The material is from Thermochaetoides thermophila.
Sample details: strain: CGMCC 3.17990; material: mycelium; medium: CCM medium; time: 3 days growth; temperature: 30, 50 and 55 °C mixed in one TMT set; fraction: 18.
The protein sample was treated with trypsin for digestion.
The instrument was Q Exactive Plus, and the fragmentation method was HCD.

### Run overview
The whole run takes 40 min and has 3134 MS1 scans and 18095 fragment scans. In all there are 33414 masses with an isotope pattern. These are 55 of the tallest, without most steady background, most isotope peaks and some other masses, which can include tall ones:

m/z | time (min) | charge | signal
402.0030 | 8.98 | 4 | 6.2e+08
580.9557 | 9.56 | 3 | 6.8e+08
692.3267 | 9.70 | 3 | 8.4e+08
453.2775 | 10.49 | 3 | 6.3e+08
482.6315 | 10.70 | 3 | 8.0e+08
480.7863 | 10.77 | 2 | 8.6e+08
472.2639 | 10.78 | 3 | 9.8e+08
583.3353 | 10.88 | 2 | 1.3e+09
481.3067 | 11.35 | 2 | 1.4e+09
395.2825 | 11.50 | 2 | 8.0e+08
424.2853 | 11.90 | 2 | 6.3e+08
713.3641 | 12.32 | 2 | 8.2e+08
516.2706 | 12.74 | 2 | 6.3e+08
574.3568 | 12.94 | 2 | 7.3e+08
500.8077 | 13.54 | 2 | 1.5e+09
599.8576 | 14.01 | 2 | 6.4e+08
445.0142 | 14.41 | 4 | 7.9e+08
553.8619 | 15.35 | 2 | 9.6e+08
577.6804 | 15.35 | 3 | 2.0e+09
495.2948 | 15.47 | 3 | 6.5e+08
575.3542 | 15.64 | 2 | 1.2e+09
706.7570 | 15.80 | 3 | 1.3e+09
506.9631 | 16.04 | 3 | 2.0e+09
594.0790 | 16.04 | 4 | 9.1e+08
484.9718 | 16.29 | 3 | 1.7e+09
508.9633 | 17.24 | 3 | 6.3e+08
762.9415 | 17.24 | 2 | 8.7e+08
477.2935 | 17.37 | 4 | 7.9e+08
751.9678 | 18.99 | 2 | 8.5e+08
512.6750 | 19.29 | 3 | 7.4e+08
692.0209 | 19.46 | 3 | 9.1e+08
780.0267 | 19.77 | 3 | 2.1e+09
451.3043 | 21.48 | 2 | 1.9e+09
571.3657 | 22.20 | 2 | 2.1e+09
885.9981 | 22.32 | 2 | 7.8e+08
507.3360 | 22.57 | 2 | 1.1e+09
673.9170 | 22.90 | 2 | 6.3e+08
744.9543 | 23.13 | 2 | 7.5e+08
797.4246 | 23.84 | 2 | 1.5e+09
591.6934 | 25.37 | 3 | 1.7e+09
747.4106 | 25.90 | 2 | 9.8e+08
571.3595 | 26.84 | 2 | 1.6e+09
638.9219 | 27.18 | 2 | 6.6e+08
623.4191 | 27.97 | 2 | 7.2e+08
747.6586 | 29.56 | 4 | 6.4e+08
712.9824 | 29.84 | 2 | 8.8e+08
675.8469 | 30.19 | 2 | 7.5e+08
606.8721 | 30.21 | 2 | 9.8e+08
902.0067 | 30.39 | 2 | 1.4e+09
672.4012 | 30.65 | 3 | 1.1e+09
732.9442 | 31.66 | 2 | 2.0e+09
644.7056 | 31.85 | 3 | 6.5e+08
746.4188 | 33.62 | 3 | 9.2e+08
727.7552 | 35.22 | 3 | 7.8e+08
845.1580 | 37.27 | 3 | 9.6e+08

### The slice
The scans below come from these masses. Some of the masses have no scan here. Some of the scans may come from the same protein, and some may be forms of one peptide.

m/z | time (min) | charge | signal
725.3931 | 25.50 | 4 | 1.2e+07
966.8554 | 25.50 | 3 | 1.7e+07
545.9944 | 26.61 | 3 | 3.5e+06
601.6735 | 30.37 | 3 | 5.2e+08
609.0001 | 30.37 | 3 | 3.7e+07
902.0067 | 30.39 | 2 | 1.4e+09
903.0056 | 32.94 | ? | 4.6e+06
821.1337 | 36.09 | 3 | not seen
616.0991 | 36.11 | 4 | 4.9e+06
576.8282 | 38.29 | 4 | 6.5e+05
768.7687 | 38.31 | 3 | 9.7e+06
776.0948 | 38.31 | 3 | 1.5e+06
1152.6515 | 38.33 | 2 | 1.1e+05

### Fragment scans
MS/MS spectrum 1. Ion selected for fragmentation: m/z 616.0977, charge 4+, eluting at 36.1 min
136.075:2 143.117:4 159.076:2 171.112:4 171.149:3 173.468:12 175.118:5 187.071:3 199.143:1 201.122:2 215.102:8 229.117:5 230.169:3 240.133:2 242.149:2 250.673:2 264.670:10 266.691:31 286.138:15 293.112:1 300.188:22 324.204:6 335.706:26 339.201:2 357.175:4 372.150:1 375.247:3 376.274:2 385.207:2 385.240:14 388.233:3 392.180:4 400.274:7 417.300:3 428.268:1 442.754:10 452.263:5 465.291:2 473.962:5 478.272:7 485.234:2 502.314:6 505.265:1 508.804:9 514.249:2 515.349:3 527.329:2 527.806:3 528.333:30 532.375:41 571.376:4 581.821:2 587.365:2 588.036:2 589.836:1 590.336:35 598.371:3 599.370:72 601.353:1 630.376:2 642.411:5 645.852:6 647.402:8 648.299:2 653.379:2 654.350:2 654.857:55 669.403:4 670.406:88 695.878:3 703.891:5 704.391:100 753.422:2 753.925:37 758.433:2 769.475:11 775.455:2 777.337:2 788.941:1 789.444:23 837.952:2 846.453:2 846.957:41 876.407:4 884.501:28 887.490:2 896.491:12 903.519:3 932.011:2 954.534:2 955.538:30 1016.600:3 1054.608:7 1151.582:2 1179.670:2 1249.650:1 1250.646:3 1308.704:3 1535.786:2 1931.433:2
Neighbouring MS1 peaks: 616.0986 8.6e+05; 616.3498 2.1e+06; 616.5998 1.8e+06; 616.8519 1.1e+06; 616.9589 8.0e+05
Ions assigned: y1 +R (175.118); y2 +K[TMT6plex] (532.375); y2++ (266.691); y3 +N[Deamidated] (647.402); y3++ (324.204); y4 +Q (775.455); y4++ (388.233); y5 +Q (903.519); y5++ (452.263); y6 +L (1016.600); y6++ (508.804); y7 +Y (1179.670); y7++ (590.336); y8 +E (1308.704); y8++ (654.857); y9++ +V (704.391); y10++ +V (753.925); y11++ +A (789.444); y12++ +D (846.957); y13++ +V (896.491); y14++ +A (932.011); b2 +[TMT6plex]-GI (400.274); b3 +Q (528.333); b4 +A (599.370); b5 +A (670.406); b6 +V (769.475); b7 +D (884.501); b8 +A (955.538); b9 +V (1054.608); y2-NH3 (515.349); y3-NH3 (630.376); y4-NH3 (758.433); y7-NH3++ (581.821); y8-H2O++ (645.852); y9-NH3++ (695.878); y12-H2O++ (837.952); y13-H2O++ (887.490); b5-NH3 (653.379); a4 (571.376); a5 (642.411); AV-CO internal (143.117); DA-CO internal (159.076); AV internal (171.112); VV-CO internal (171.149); DA internal (187.071); VV internal (199.143); VE-CO internal (201.122); VD internal (215.102); VE internal (229.117); IQ internal (242.149); AVD internal (286.138); EY internal (293.112); AAVD internal (357.175); QQN[Deamidated] internal (372.150); VDAV internal (385.207); VEY internal (392.180); LQQN[Deamidated] internal (485.234); VEYL internal (505.265); QN[Deamidated]K[TMT6plex] internal (601.353); imm. Y (136.075); cleaved tag (230.169)
Top candidate: [TMT6plex]-GIQAAVDAVVEYLQQN[Deamidated]K[TMT6plex]R
Reliability: 99%
Protein: Mitochondrial heat shock protein 60-like protein (CTHT_0006080, G0RYB3, Chaetomium thermophilum)

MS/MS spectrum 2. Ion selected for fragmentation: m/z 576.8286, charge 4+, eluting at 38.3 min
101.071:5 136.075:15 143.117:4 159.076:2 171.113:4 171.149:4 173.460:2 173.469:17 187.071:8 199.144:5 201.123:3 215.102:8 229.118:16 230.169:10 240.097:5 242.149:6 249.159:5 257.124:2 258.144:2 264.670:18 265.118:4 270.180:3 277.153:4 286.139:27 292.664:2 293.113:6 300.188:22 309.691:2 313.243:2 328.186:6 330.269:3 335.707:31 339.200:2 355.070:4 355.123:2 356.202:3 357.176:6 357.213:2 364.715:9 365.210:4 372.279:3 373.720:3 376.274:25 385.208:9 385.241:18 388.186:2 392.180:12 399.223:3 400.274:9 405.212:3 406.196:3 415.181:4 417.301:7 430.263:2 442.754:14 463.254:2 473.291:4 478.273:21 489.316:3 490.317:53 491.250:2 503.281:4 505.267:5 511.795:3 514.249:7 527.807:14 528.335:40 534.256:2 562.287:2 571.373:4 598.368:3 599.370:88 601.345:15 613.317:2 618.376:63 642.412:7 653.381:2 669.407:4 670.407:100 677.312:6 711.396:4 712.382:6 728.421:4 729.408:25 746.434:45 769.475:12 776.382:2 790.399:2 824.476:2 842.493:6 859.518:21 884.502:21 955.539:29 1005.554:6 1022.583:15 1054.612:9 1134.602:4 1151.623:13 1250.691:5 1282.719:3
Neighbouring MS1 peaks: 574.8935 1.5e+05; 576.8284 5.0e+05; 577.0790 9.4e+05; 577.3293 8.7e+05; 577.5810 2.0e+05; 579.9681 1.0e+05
Against scan 1, this peptide measures about 157.08 Da lighter. Shared peaks include that scan's b2, b3, b4, b5, b6, b7, b8 and b9. Moved by the same mass, divided by the ion's charge: scan 1's y3 to 490.317 (y2 here), y4 to 618.376 (y3 here), y4++ to 309.691 (y3++ here), y5 to 746.434 (y4 here), y5++ to 373.720 (y4++ here).
Ions assigned: y1 +K[TMT6plex] (376.274); y2 +N (490.317); y3 +Q (618.376); y3++ (309.691); y4 +Q (746.434); y4++ (373.720); y5 +L (859.518); y5++ (430.263); y6 +Y (1022.583); y6++ (511.795); y7 +E (1151.623); y8 +V (1250.691); b2 +[TMT6plex]-GI (400.274); b3 +Q (528.335); b4 +A (599.370); b5 +A (670.407); b6 +V (769.475); b7 +D (884.502); b8 +A (955.539); b9 +V (1054.612); b11 +VE (1282.719); y2-NH3 (473.291); y3-NH3 (601.345); y4-H2O (728.421); y4-NH3 (729.408); y4-NH3++ (365.210); y5-NH3 (842.493); y6-NH3 (1005.554); y6-NH3++ (503.281); y7-NH3 (1134.602); b5-NH3 (653.381); a2 (372.279); a4 (571.373); a5 (642.412); AV-CO internal (143.117); DA-CO internal (159.076); AV internal (171.113); VV-CO internal (171.149); DA internal (187.071); VV internal (199.144); VE-CO internal (201.123); VD internal (215.102); VE internal (229.118); IQ internal (242.149); YL-CO internal (249.159); QQ internal (257.124); EY-CO internal (265.118); AVV internal (270.180); YL internal (277.153); AVD internal (286.139); EY internal (293.113); VVE internal (328.186); AAVD internal (357.176); VDAV internal (385.208); EYL-H2O internal (388.186); VEY internal (392.180); AVVE internal (399.223); YLQ internal (405.212); EYL internal (406.196); VVEY internal (491.250); VEYL internal (505.267); EYLQ internal (534.256); imm. Q (101.071); imm. Y (136.075); cleaved tag (230.169)
Top candidate: [TMT6plex]-GIQAAVDAVVEYLQQNK[TMT6plex]
Reliability: 99%
Protein: Mitochondrial heat shock protein 60-like protein (CTHT_0006080, G0RYB3, Chaetomium thermophilum)

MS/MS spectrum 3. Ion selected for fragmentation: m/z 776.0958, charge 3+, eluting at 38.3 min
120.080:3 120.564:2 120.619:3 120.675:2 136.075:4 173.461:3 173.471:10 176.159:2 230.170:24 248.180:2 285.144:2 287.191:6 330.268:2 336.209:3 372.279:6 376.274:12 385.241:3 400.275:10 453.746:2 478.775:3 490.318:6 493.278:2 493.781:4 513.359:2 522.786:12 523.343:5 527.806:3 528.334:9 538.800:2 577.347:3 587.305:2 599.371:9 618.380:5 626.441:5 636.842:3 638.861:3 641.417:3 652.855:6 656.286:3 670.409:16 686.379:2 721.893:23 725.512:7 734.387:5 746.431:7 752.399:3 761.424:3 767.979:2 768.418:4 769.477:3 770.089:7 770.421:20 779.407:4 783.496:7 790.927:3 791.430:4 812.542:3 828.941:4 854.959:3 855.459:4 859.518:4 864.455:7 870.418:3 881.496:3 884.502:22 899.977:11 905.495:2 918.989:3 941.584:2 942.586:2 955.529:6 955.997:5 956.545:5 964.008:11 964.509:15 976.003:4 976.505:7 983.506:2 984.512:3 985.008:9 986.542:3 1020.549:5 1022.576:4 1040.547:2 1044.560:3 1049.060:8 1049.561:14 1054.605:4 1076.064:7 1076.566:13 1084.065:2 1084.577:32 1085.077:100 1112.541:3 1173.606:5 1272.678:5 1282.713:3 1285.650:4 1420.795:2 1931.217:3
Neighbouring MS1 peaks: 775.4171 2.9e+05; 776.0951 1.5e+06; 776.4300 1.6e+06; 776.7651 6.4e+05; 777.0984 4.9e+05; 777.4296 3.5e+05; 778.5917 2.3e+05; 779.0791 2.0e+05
Ions assigned: no assignments
Top candidate: unassigned

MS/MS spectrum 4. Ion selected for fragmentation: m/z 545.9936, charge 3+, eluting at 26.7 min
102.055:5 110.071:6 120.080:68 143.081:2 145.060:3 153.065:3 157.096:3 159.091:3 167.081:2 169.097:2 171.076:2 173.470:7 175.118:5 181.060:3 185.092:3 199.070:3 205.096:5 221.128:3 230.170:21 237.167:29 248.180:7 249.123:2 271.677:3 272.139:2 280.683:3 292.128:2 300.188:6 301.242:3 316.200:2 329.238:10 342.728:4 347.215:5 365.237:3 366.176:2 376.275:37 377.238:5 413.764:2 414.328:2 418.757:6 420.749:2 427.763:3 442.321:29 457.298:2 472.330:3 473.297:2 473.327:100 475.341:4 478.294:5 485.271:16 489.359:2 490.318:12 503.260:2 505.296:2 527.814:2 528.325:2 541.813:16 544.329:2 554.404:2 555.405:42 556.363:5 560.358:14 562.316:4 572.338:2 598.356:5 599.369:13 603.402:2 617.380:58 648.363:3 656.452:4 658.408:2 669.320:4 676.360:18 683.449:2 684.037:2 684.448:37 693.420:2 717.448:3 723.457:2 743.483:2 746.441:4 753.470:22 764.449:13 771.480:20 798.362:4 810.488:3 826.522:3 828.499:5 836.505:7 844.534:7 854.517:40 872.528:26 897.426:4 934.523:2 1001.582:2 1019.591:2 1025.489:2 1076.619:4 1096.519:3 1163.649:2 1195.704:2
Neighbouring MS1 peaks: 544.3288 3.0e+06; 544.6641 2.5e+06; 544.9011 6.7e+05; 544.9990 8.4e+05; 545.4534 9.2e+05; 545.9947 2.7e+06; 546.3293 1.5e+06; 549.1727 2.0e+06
Ions assigned: y1 +K[TMT6plex] (376.275); y2 +P (473.327); y2++ (237.167); y3 +S (560.358); y3++ (280.683); y4 +G (617.380); y5 +F (764.449); b1 +[TMT6plex]-V (329.238); b2 +L (442.321); b3 +I (555.405); b4 +E (684.448); b5 +S (771.480); b6 +T (872.528); b7 +F (1019.591); b8 +G (1076.619); b9 +S (1163.649); y3-H2O++ (271.677); y4-H2O (599.369); y4-H2O++ (300.188); y5-H2O (746.441); y7-H2O (934.523); b5-H2O (753.470); b6-H2O (854.517); b7-H2O (1001.582); a1 (301.242); a2 (414.328); a4 (656.452); a5 (743.483); a6 (844.534); GS internal (145.060); SP-CO internal (157.096); SP-H2O internal (167.081); SP internal (185.092); FG internal (205.096); TF-CO internal (221.128); TF internal (249.123); FGS internal (292.128); imm. E (102.055); imm. F (120.080); cleaved tag (230.170)
Top candidate: [TMT6plex]-VLIESTFGSPK[TMT6plex]
Reliability: 99%
Protein: Mitochondrial heat shock protein 60-like protein (CTHT_0006080, G0RYB3, Chaetomium thermophilum)

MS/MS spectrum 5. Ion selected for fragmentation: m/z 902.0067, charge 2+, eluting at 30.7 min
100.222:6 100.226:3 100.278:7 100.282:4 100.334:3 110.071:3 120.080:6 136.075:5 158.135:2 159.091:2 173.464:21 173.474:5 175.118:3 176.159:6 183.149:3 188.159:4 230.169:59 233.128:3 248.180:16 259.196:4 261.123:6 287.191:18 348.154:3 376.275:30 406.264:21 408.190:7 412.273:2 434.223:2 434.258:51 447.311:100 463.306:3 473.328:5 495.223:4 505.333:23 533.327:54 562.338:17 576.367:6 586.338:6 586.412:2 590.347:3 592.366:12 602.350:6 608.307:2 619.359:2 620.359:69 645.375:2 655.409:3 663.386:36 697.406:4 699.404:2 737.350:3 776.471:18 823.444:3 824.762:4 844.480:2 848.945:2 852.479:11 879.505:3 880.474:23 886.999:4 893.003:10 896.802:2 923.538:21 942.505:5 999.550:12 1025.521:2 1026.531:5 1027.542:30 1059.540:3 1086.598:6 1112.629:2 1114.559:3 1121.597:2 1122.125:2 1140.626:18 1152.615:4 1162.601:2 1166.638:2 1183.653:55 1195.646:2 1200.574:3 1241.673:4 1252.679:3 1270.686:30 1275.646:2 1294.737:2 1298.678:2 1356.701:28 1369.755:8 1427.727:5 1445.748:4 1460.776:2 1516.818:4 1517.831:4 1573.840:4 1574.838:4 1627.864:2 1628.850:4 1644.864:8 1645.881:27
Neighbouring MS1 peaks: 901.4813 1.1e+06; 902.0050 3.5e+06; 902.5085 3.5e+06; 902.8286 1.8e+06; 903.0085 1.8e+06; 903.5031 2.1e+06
Ions assigned: y1 +K[TMT6plex] (376.275); y2 +A (447.311); y3 +D (562.338); y4 +T (663.386); y5 +I (776.471); y6 +F (923.538); y7 +Y (1086.598); y8 +P (1183.653); y9 +S (1270.686); y10 +V (1369.755); y11 +F (1516.818); b1 +[TMT6plex]-G (287.191); b2 +F (434.258); b3 +V (533.327); b4 +S (620.359); b6 +PY (880.474); b7 +F (1027.542); b8 +I (1140.626); b9 +T (1241.673); b10 +D (1356.701); b11 +A (1427.727); y4-H2O (645.375); y9-H2O (1252.679); b4-H2O (602.350); b5-H2O (699.404); a1 (259.196); a2 (406.264); a3 (505.333); a4 (592.366); a6 (852.479); a7 (999.550); a8 (1112.629); precursor-H2O++ (893.003); PY-CO internal (233.128); PY internal (261.123); SPY internal (348.154); PYF internal (408.190); SPYF internal (495.223); PYFITD internal (737.350); imm. F (120.080); imm. Y (136.075); cleaved tag (230.169); y11 isotope (1517.831)
Top candidate: [TMT6plex]-GFVSPYFITDAK[TMT6plex]
Reliability: 99%
Protein: Mitochondrial heat shock protein 60-like protein (CTHT_0006080, G0RYB3, Chaetomium thermophilum)

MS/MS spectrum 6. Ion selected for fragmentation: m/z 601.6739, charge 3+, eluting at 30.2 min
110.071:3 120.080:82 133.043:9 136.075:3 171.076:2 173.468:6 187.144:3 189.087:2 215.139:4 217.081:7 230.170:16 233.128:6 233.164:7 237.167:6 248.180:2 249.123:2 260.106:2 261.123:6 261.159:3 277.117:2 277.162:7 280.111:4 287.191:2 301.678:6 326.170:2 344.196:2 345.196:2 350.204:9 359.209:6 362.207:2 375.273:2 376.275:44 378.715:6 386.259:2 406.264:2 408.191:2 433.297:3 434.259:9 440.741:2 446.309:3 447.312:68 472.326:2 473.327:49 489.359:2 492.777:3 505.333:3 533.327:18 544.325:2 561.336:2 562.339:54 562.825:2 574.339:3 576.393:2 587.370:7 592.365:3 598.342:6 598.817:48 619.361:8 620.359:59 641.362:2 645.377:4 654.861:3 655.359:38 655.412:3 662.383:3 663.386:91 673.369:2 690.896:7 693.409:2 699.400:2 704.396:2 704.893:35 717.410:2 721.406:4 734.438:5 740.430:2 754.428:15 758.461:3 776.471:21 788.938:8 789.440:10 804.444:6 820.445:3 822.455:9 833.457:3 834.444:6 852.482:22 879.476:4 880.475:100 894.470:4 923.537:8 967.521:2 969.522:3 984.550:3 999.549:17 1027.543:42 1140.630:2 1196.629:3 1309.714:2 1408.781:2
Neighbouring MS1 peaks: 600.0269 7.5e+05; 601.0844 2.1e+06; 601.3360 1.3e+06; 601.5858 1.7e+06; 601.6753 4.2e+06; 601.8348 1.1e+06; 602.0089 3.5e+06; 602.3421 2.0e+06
Same neutral mass as scan 5, in a different charge state. Recurring here: scan 5's b7, b8, y1, y2, y3, y4, y5 and y6.
Ions assigned: y1 +K[TMT6plex] (376.275); y2 +A (447.312); y3 +D (562.339); y4 +T (663.386); y5 +I (776.471); y6 +F (923.537); b1 +[TMT6plex]-G (287.191); b2 +F (434.259); b3 +V (533.327); b4 +S (620.359); b5 +P (717.410); b6 +Y (880.475); b7 +F (1027.543); b8 +I (1140.630); y3-H2O (544.325); y4-H2O (645.377); y5-H2O (758.461); b5-H2O (699.400); a2 (406.264); a3 (505.333); a4 (592.365); a6 (852.482); a7 (999.549); IT-CO internal (187.144); TD-CO internal (189.087); IT internal (215.139); TD internal (217.081); PY-CO internal (233.128); FI-CO internal (233.164); PY internal (261.123); FI internal (261.159); FIT-H2O internal (344.196); FIT internal (362.207); PYF internal (408.191); imm. F (120.080); imm. Y (136.075); cleaved tag (230.170)
Top candidate: [TMT6plex]-GFVSPYFITDAK[TMT6plex]
Reliability: 99%
Protein: Mitochondrial heat shock protein 60-like protein (CTHT_0006080, G0RYB3, Chaetomium thermophilum)

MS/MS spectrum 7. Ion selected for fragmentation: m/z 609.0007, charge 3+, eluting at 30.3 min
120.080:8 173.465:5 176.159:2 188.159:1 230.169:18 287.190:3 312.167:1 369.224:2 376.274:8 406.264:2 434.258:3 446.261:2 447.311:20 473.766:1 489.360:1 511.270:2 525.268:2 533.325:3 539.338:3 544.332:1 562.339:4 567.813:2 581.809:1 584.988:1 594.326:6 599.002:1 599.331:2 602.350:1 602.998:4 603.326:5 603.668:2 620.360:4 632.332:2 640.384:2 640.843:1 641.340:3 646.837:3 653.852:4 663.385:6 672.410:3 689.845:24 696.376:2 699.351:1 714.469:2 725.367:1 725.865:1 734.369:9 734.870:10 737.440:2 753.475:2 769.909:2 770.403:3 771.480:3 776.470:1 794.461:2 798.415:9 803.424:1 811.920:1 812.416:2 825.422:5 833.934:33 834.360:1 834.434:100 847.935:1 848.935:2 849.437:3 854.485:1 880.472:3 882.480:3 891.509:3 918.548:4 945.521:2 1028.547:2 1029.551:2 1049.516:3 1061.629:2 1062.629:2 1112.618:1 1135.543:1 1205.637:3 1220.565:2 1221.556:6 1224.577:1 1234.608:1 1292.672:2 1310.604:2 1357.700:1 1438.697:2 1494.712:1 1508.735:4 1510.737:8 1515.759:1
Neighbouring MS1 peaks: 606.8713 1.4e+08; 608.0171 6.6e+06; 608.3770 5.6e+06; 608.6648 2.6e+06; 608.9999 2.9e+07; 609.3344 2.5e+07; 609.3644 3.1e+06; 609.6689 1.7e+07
Ions assigned: no assignments
Top candidate: no peptide assigned

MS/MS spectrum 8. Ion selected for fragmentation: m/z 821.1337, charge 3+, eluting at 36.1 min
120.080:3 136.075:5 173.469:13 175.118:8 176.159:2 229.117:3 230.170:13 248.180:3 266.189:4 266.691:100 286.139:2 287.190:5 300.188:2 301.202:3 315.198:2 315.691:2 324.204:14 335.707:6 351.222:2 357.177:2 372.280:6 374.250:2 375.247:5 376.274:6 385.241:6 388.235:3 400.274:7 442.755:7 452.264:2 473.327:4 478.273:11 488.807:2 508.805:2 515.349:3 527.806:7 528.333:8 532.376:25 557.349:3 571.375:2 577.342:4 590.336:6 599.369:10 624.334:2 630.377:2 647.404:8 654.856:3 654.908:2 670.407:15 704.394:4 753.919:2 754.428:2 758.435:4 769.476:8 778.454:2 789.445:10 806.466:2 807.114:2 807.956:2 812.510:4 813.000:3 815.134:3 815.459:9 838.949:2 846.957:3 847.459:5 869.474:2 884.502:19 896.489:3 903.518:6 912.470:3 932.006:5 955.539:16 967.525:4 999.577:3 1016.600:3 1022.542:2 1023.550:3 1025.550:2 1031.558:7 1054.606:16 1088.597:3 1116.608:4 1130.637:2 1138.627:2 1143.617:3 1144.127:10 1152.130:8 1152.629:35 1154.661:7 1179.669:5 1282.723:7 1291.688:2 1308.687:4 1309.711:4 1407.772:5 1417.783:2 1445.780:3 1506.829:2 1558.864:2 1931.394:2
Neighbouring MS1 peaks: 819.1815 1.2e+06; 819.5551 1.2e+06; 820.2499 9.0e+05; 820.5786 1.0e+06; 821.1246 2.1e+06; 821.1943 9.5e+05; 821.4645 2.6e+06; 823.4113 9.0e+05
The same neutral mass as scan 1, in a different charge state and at about the same time. Recurring here: scan 1's y7++, y8++, y9++, y10++, y11++, y12++, y13++ and y14++.
Ions assigned: y1 +R (175.118); y2 +K[TMT6plex] (532.376); y2++ (266.691); y3 +N[Deamidated] (647.404); y3++ (324.204); y4++ +Q (388.235); y5 +Q (903.518); y5++ (452.264); y6 +L (1016.600); y6++ (508.805); y7 +Y (1179.669); y7++ (590.336); y8++ +E (654.856); y9 +V (1407.772); y9++ (704.394); y10 +V (1506.829); y10++ (753.919); y11++ +A (789.445); y12++ +D (846.957); y13++ +V (896.489); y14++ +A (932.006); y15++ +A (967.525); y16++ +Q (1031.558); b1 +[TMT6plex]-G (287.190); b2 +I (400.274); b3 +Q (528.333); b4 +A (599.369); b5 +A (670.407); b6 +V (769.476); b7 +D (884.502); b8 +A (955.539); b9 +V (1054.606); b11 +VE (1282.723); b12 +Y (1445.780); b13 +L (1558.864); b17++ (1144.127); y2-NH3 (515.349); y3-NH3 (630.377); y3-NH3++ (315.691); y4-NH3 (758.435); y6-NH3 (999.577); y8-NH3 (1291.688); y16-H2O++ (1022.542); a2 (372.280); a4 (571.375); a12 (1417.783); precursor-H2O+++ (815.134); precursor-NH3+++ (815.459); VE internal (229.117); AVD internal (286.139); AAVD internal (357.177); imm. Y (136.075); cleaved tag (230.170); y10++ isotope (754.428); y12++ isotope (847.459)
Top candidate: [TMT6plex]-GIQAAVDAVVEYLQQN[Deamidated]K[TMT6plex]R
Reliability: 99%
Protein: Mitochondrial heat shock protein 60-like protein (CTHT_0006080, G0RYB3, Chaetomium thermophilum)

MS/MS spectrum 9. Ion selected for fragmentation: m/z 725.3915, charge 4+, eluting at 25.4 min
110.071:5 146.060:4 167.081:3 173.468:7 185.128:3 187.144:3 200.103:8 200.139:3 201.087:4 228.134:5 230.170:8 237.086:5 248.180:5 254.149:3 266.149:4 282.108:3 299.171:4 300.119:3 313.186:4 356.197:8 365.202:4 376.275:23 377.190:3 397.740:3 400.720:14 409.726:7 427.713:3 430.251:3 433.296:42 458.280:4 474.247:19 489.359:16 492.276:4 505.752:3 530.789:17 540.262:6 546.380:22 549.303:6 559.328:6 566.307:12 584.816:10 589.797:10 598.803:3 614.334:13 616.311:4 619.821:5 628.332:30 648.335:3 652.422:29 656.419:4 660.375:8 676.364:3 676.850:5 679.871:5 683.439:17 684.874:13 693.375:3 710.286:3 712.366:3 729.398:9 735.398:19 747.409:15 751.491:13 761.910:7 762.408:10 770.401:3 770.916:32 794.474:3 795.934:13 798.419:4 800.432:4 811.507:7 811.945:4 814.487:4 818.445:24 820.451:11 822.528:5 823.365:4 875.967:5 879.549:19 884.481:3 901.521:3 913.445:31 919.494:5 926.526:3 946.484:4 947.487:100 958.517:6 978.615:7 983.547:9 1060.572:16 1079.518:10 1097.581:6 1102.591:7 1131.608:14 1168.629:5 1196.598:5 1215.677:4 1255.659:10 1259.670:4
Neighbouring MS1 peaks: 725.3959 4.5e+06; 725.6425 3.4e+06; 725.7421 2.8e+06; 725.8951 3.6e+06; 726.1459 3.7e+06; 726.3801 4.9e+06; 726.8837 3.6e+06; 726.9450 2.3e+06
Ions assigned: y1 +K[TMT6plex] (376.275); y2 +G (433.296); y3 +I (546.380); y4 +H (683.439); y6 +DQ (926.526); y7 +G (983.547); y7++ (492.276); y8 +N (1097.581); y8++ (549.303); y9 +A (1168.629); y9++ (584.816); y10 +S (1255.659); y10++ (628.332); y11++ +I (684.874); y12++ +T (735.398); y13++ +A (770.916); y14++ +V (820.451); y15++ +Q (884.481); b2 +[TMT6plex]-DI (458.280); b3 +T (559.328); b4 +T (660.375); b5 +S (747.409); b6 +A (818.445); b7 +E (947.487); b8 +I (1060.572); b9 +A (1131.608); b10 +Q (1259.670); y5-NH3 (794.474); y5-NH3++ (397.740); y10-NH3++ (619.821); y11-NH3++ (676.364); y13-H2O++ (761.910); y13-NH3++ (762.408); y14-NH3++ (811.945); y15-NH3++ (875.967); b5-H2O (729.398); b6-H2O (800.432); a7 (919.494); IA internal (185.128); AQ internal (200.103); QV-CO internal (200.139); AE internal (201.087); QV internal (228.134); AQV internal (299.171); IAQ internal (313.186); imm. H (110.071); cleaved tag (230.170)
Top candidate: [TMT6plex]-DITTSAEIAQVATISANGDQHIGK[TMT6plex]
Reliability: 99%
Protein: Mitochondrial heat shock protein 60-like protein (CTHT_0006080, G0RYB3, Chaetomium thermophilum)
Looks chimeric with: [TMT6plex]-AEPSPSDPSVVGAVYLK[TMT6plex]/3 at m/z 725.41, with b2 (430.251); y2 (489.359); b4 (614.334); y3 (652.422); y4 (751.491); b6 (798.419); y5 (822.528); y6 (879.549); b7 (913.445); y7 (978.615); b10 (1196.598)

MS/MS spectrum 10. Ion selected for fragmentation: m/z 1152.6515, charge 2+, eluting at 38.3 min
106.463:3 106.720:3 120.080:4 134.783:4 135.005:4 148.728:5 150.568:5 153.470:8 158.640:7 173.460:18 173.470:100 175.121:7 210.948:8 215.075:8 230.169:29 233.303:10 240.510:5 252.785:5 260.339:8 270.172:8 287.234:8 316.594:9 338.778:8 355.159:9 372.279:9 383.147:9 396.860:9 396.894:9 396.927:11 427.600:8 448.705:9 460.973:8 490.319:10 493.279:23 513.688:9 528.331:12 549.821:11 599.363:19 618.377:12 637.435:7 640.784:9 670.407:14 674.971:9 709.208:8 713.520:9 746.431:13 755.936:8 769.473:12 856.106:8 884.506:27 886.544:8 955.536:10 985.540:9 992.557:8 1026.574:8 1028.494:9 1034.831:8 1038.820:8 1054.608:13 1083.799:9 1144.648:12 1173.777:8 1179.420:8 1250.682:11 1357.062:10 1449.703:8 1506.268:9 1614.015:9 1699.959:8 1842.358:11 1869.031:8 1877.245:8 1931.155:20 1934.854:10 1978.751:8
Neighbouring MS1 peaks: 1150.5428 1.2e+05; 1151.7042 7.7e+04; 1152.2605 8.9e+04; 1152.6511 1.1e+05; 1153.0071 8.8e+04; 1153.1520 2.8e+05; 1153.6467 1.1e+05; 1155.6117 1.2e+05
The same neutral mass as scan 2, in a different charge state and at about the same time. The peaks in common include scan 2's b6, b7, b8, b9, y2, y3, y4 and y8.
Ions assigned: y2 +NK[TMT6plex] (490.319); y3 +Q (618.377); y4 +Q (746.431); y8 (1250.682); b3 +[TMT6plex]-GIQ (528.331); b4 +A (599.363); b5 +A (670.407); b6 +V (769.473); b7 +D (884.506); b8 +A (955.536); b9 +V (1054.608); a2 (372.279); cleaved tag (230.169)
Top candidate: [TMT6plex]-GIQAAVDAVVEYLQQNK[TMT6plex]
Reliability: 99%
Protein: Mitochondrial heat shock protein 60-like protein (CTHT_0006080, G0RYB3, Chaetomium thermophilum)

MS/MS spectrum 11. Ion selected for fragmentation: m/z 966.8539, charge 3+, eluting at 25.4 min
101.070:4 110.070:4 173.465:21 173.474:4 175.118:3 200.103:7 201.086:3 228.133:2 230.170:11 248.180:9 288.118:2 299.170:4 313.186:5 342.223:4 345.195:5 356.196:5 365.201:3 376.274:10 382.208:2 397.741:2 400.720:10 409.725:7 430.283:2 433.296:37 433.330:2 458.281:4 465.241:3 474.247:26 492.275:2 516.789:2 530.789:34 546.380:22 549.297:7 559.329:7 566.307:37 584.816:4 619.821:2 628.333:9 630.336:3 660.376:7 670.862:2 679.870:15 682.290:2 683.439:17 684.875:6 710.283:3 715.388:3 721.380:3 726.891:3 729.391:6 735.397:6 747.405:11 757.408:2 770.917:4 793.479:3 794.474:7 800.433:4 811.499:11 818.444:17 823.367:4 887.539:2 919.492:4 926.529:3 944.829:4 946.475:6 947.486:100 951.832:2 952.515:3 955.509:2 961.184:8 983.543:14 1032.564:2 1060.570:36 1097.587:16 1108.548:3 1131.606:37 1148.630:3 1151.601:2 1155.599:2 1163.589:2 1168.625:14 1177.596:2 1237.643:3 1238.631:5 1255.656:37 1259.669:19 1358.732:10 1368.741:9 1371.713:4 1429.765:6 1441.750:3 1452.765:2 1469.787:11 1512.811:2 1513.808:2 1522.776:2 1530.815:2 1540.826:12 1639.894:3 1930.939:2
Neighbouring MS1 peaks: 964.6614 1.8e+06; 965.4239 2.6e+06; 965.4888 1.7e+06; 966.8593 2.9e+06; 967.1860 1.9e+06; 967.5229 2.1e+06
The same neutral mass as scan 9, in a different charge state and at about the same time. Recurring here: that scan's y8++, y9, y9++, y10, y10++, y11++, y12++ and y13++.
Ions assigned: y1 +K[TMT6plex] (376.274); y2 +G (433.296); y3 +I (546.380); y4 +H (683.439); y4++ (342.223); y5 +Q (811.499); y6 +D (926.529); y7 +G (983.543); y7++ (492.275); y8 +N (1097.587); y8++ (549.297); y9 +A (1168.625); y9++ (584.816); y10 +S (1255.656); y10++ (628.333); y11 +I (1368.741); y11++ (684.875); y12 +T (1469.787); y12++ (735.397); y13 +A (1540.826); y13++ (770.917); y14 +V (1639.894); b1 +[TMT6plex]-D (345.195); b2 +I (458.281); b3 +T (559.329); b4 +T (660.376); b5 +S (747.405); b6 +A (818.444); b7 +E (947.486); b8 +I (1060.570); b9 +A (1131.606); b10 +Q (1259.669); b11 +V (1358.732); b12 +A (1429.765); b13 +T (1530.815); y5-NH3 (794.474); y5-NH3++ (397.741); y9-NH3 (1151.601); y10-H2O (1237.643); y10-NH3 (1238.631); y10-NH3++ (619.821); y12-NH3 (1452.765); y12-NH3++ (726.891); b5-H2O (729.391); b6-H2O (800.433); b13-H2O (1512.811); a2 (430.283); a7 (919.492); precursor-NH3+++ (961.184); AQ internal (200.103); AE internal (201.086); QV internal (228.133); SAE internal (288.118); AQV internal (299.170); IAQ internal (313.186); imm. Q (101.070); imm. H (110.070); cleaved tag (230.170); b13-H2O isotope (1513.808)
Top candidate: [TMT6plex]-DITTSAEIAQVATISANGDQHIGK[TMT6plex]
Reliability: 99%
Protein: Mitochondrial heat shock protein 60-like protein (CTHT_0006080, G0RYB3, Chaetomium thermophilum)

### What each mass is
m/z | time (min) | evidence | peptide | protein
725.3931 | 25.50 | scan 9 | [TMT6plex]-DITTSAEIAQVATISANGDQHIGK[TMT6plex] | Mitochondrial heat shock protein 60-like protein (G0RYB3)
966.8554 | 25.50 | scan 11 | [TMT6plex]-DITTSAEIAQVATISANGDQHIGK[TMT6plex] | Mitochondrial heat shock protein 60-like protein (G0RYB3)
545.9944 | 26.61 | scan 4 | [TMT6plex]-VLIESTFGSPK[TMT6plex] | Mitochondrial heat shock protein 60-like protein (G0RYB3)
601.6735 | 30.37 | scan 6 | [TMT6plex]-GFVSPYFITDAK[TMT6plex] | Mitochondrial heat shock protein 60-like protein (G0RYB3)
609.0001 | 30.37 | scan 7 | unknown | -
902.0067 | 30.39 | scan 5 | [TMT6plex]-GFVSPYFITDAK[TMT6plex] | Mitochondrial heat shock protein 60-like protein (G0RYB3)
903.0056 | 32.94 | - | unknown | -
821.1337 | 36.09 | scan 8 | [TMT6plex]-GIQAAVDAVVEYLQQN[Deamidated]K[TMT6plex]R | Mitochondrial heat shock protein 60-like protein (G0RYB3)
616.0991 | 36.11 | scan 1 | [TMT6plex]-GIQAAVDAVVEYLQQN[Deamidated]K[TMT6plex]R | Mitochondrial heat shock protein 60-like protein (G0RYB3)
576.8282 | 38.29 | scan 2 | [TMT6plex]-GIQAAVDAVVEYLQQNK[TMT6plex] | Mitochondrial heat shock protein 60-like protein (G0RYB3)
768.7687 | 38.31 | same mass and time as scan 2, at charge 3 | [TMT6plex]-GIQAAVDAVVEYLQQNK[TMT6plex] | Mitochondrial heat shock protein 60-like protein (G0RYB3)
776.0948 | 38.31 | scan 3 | unknown | -
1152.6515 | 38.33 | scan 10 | [TMT6plex]-GIQAAVDAVVEYLQQNK[TMT6plex] | Mitochondrial heat shock protein 60-like protein (G0RYB3)

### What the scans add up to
- Scans 1, 2, 4, 5, 6, 8, 9, 10 and 11: 5 peptides of Mitochondrial heat shock protein 60-like protein (CTHT_0006080, G0RYB3, Chaetomium thermophilum). These scans cover residues 64-74, 145-186 and 224-235 of its 575 residues.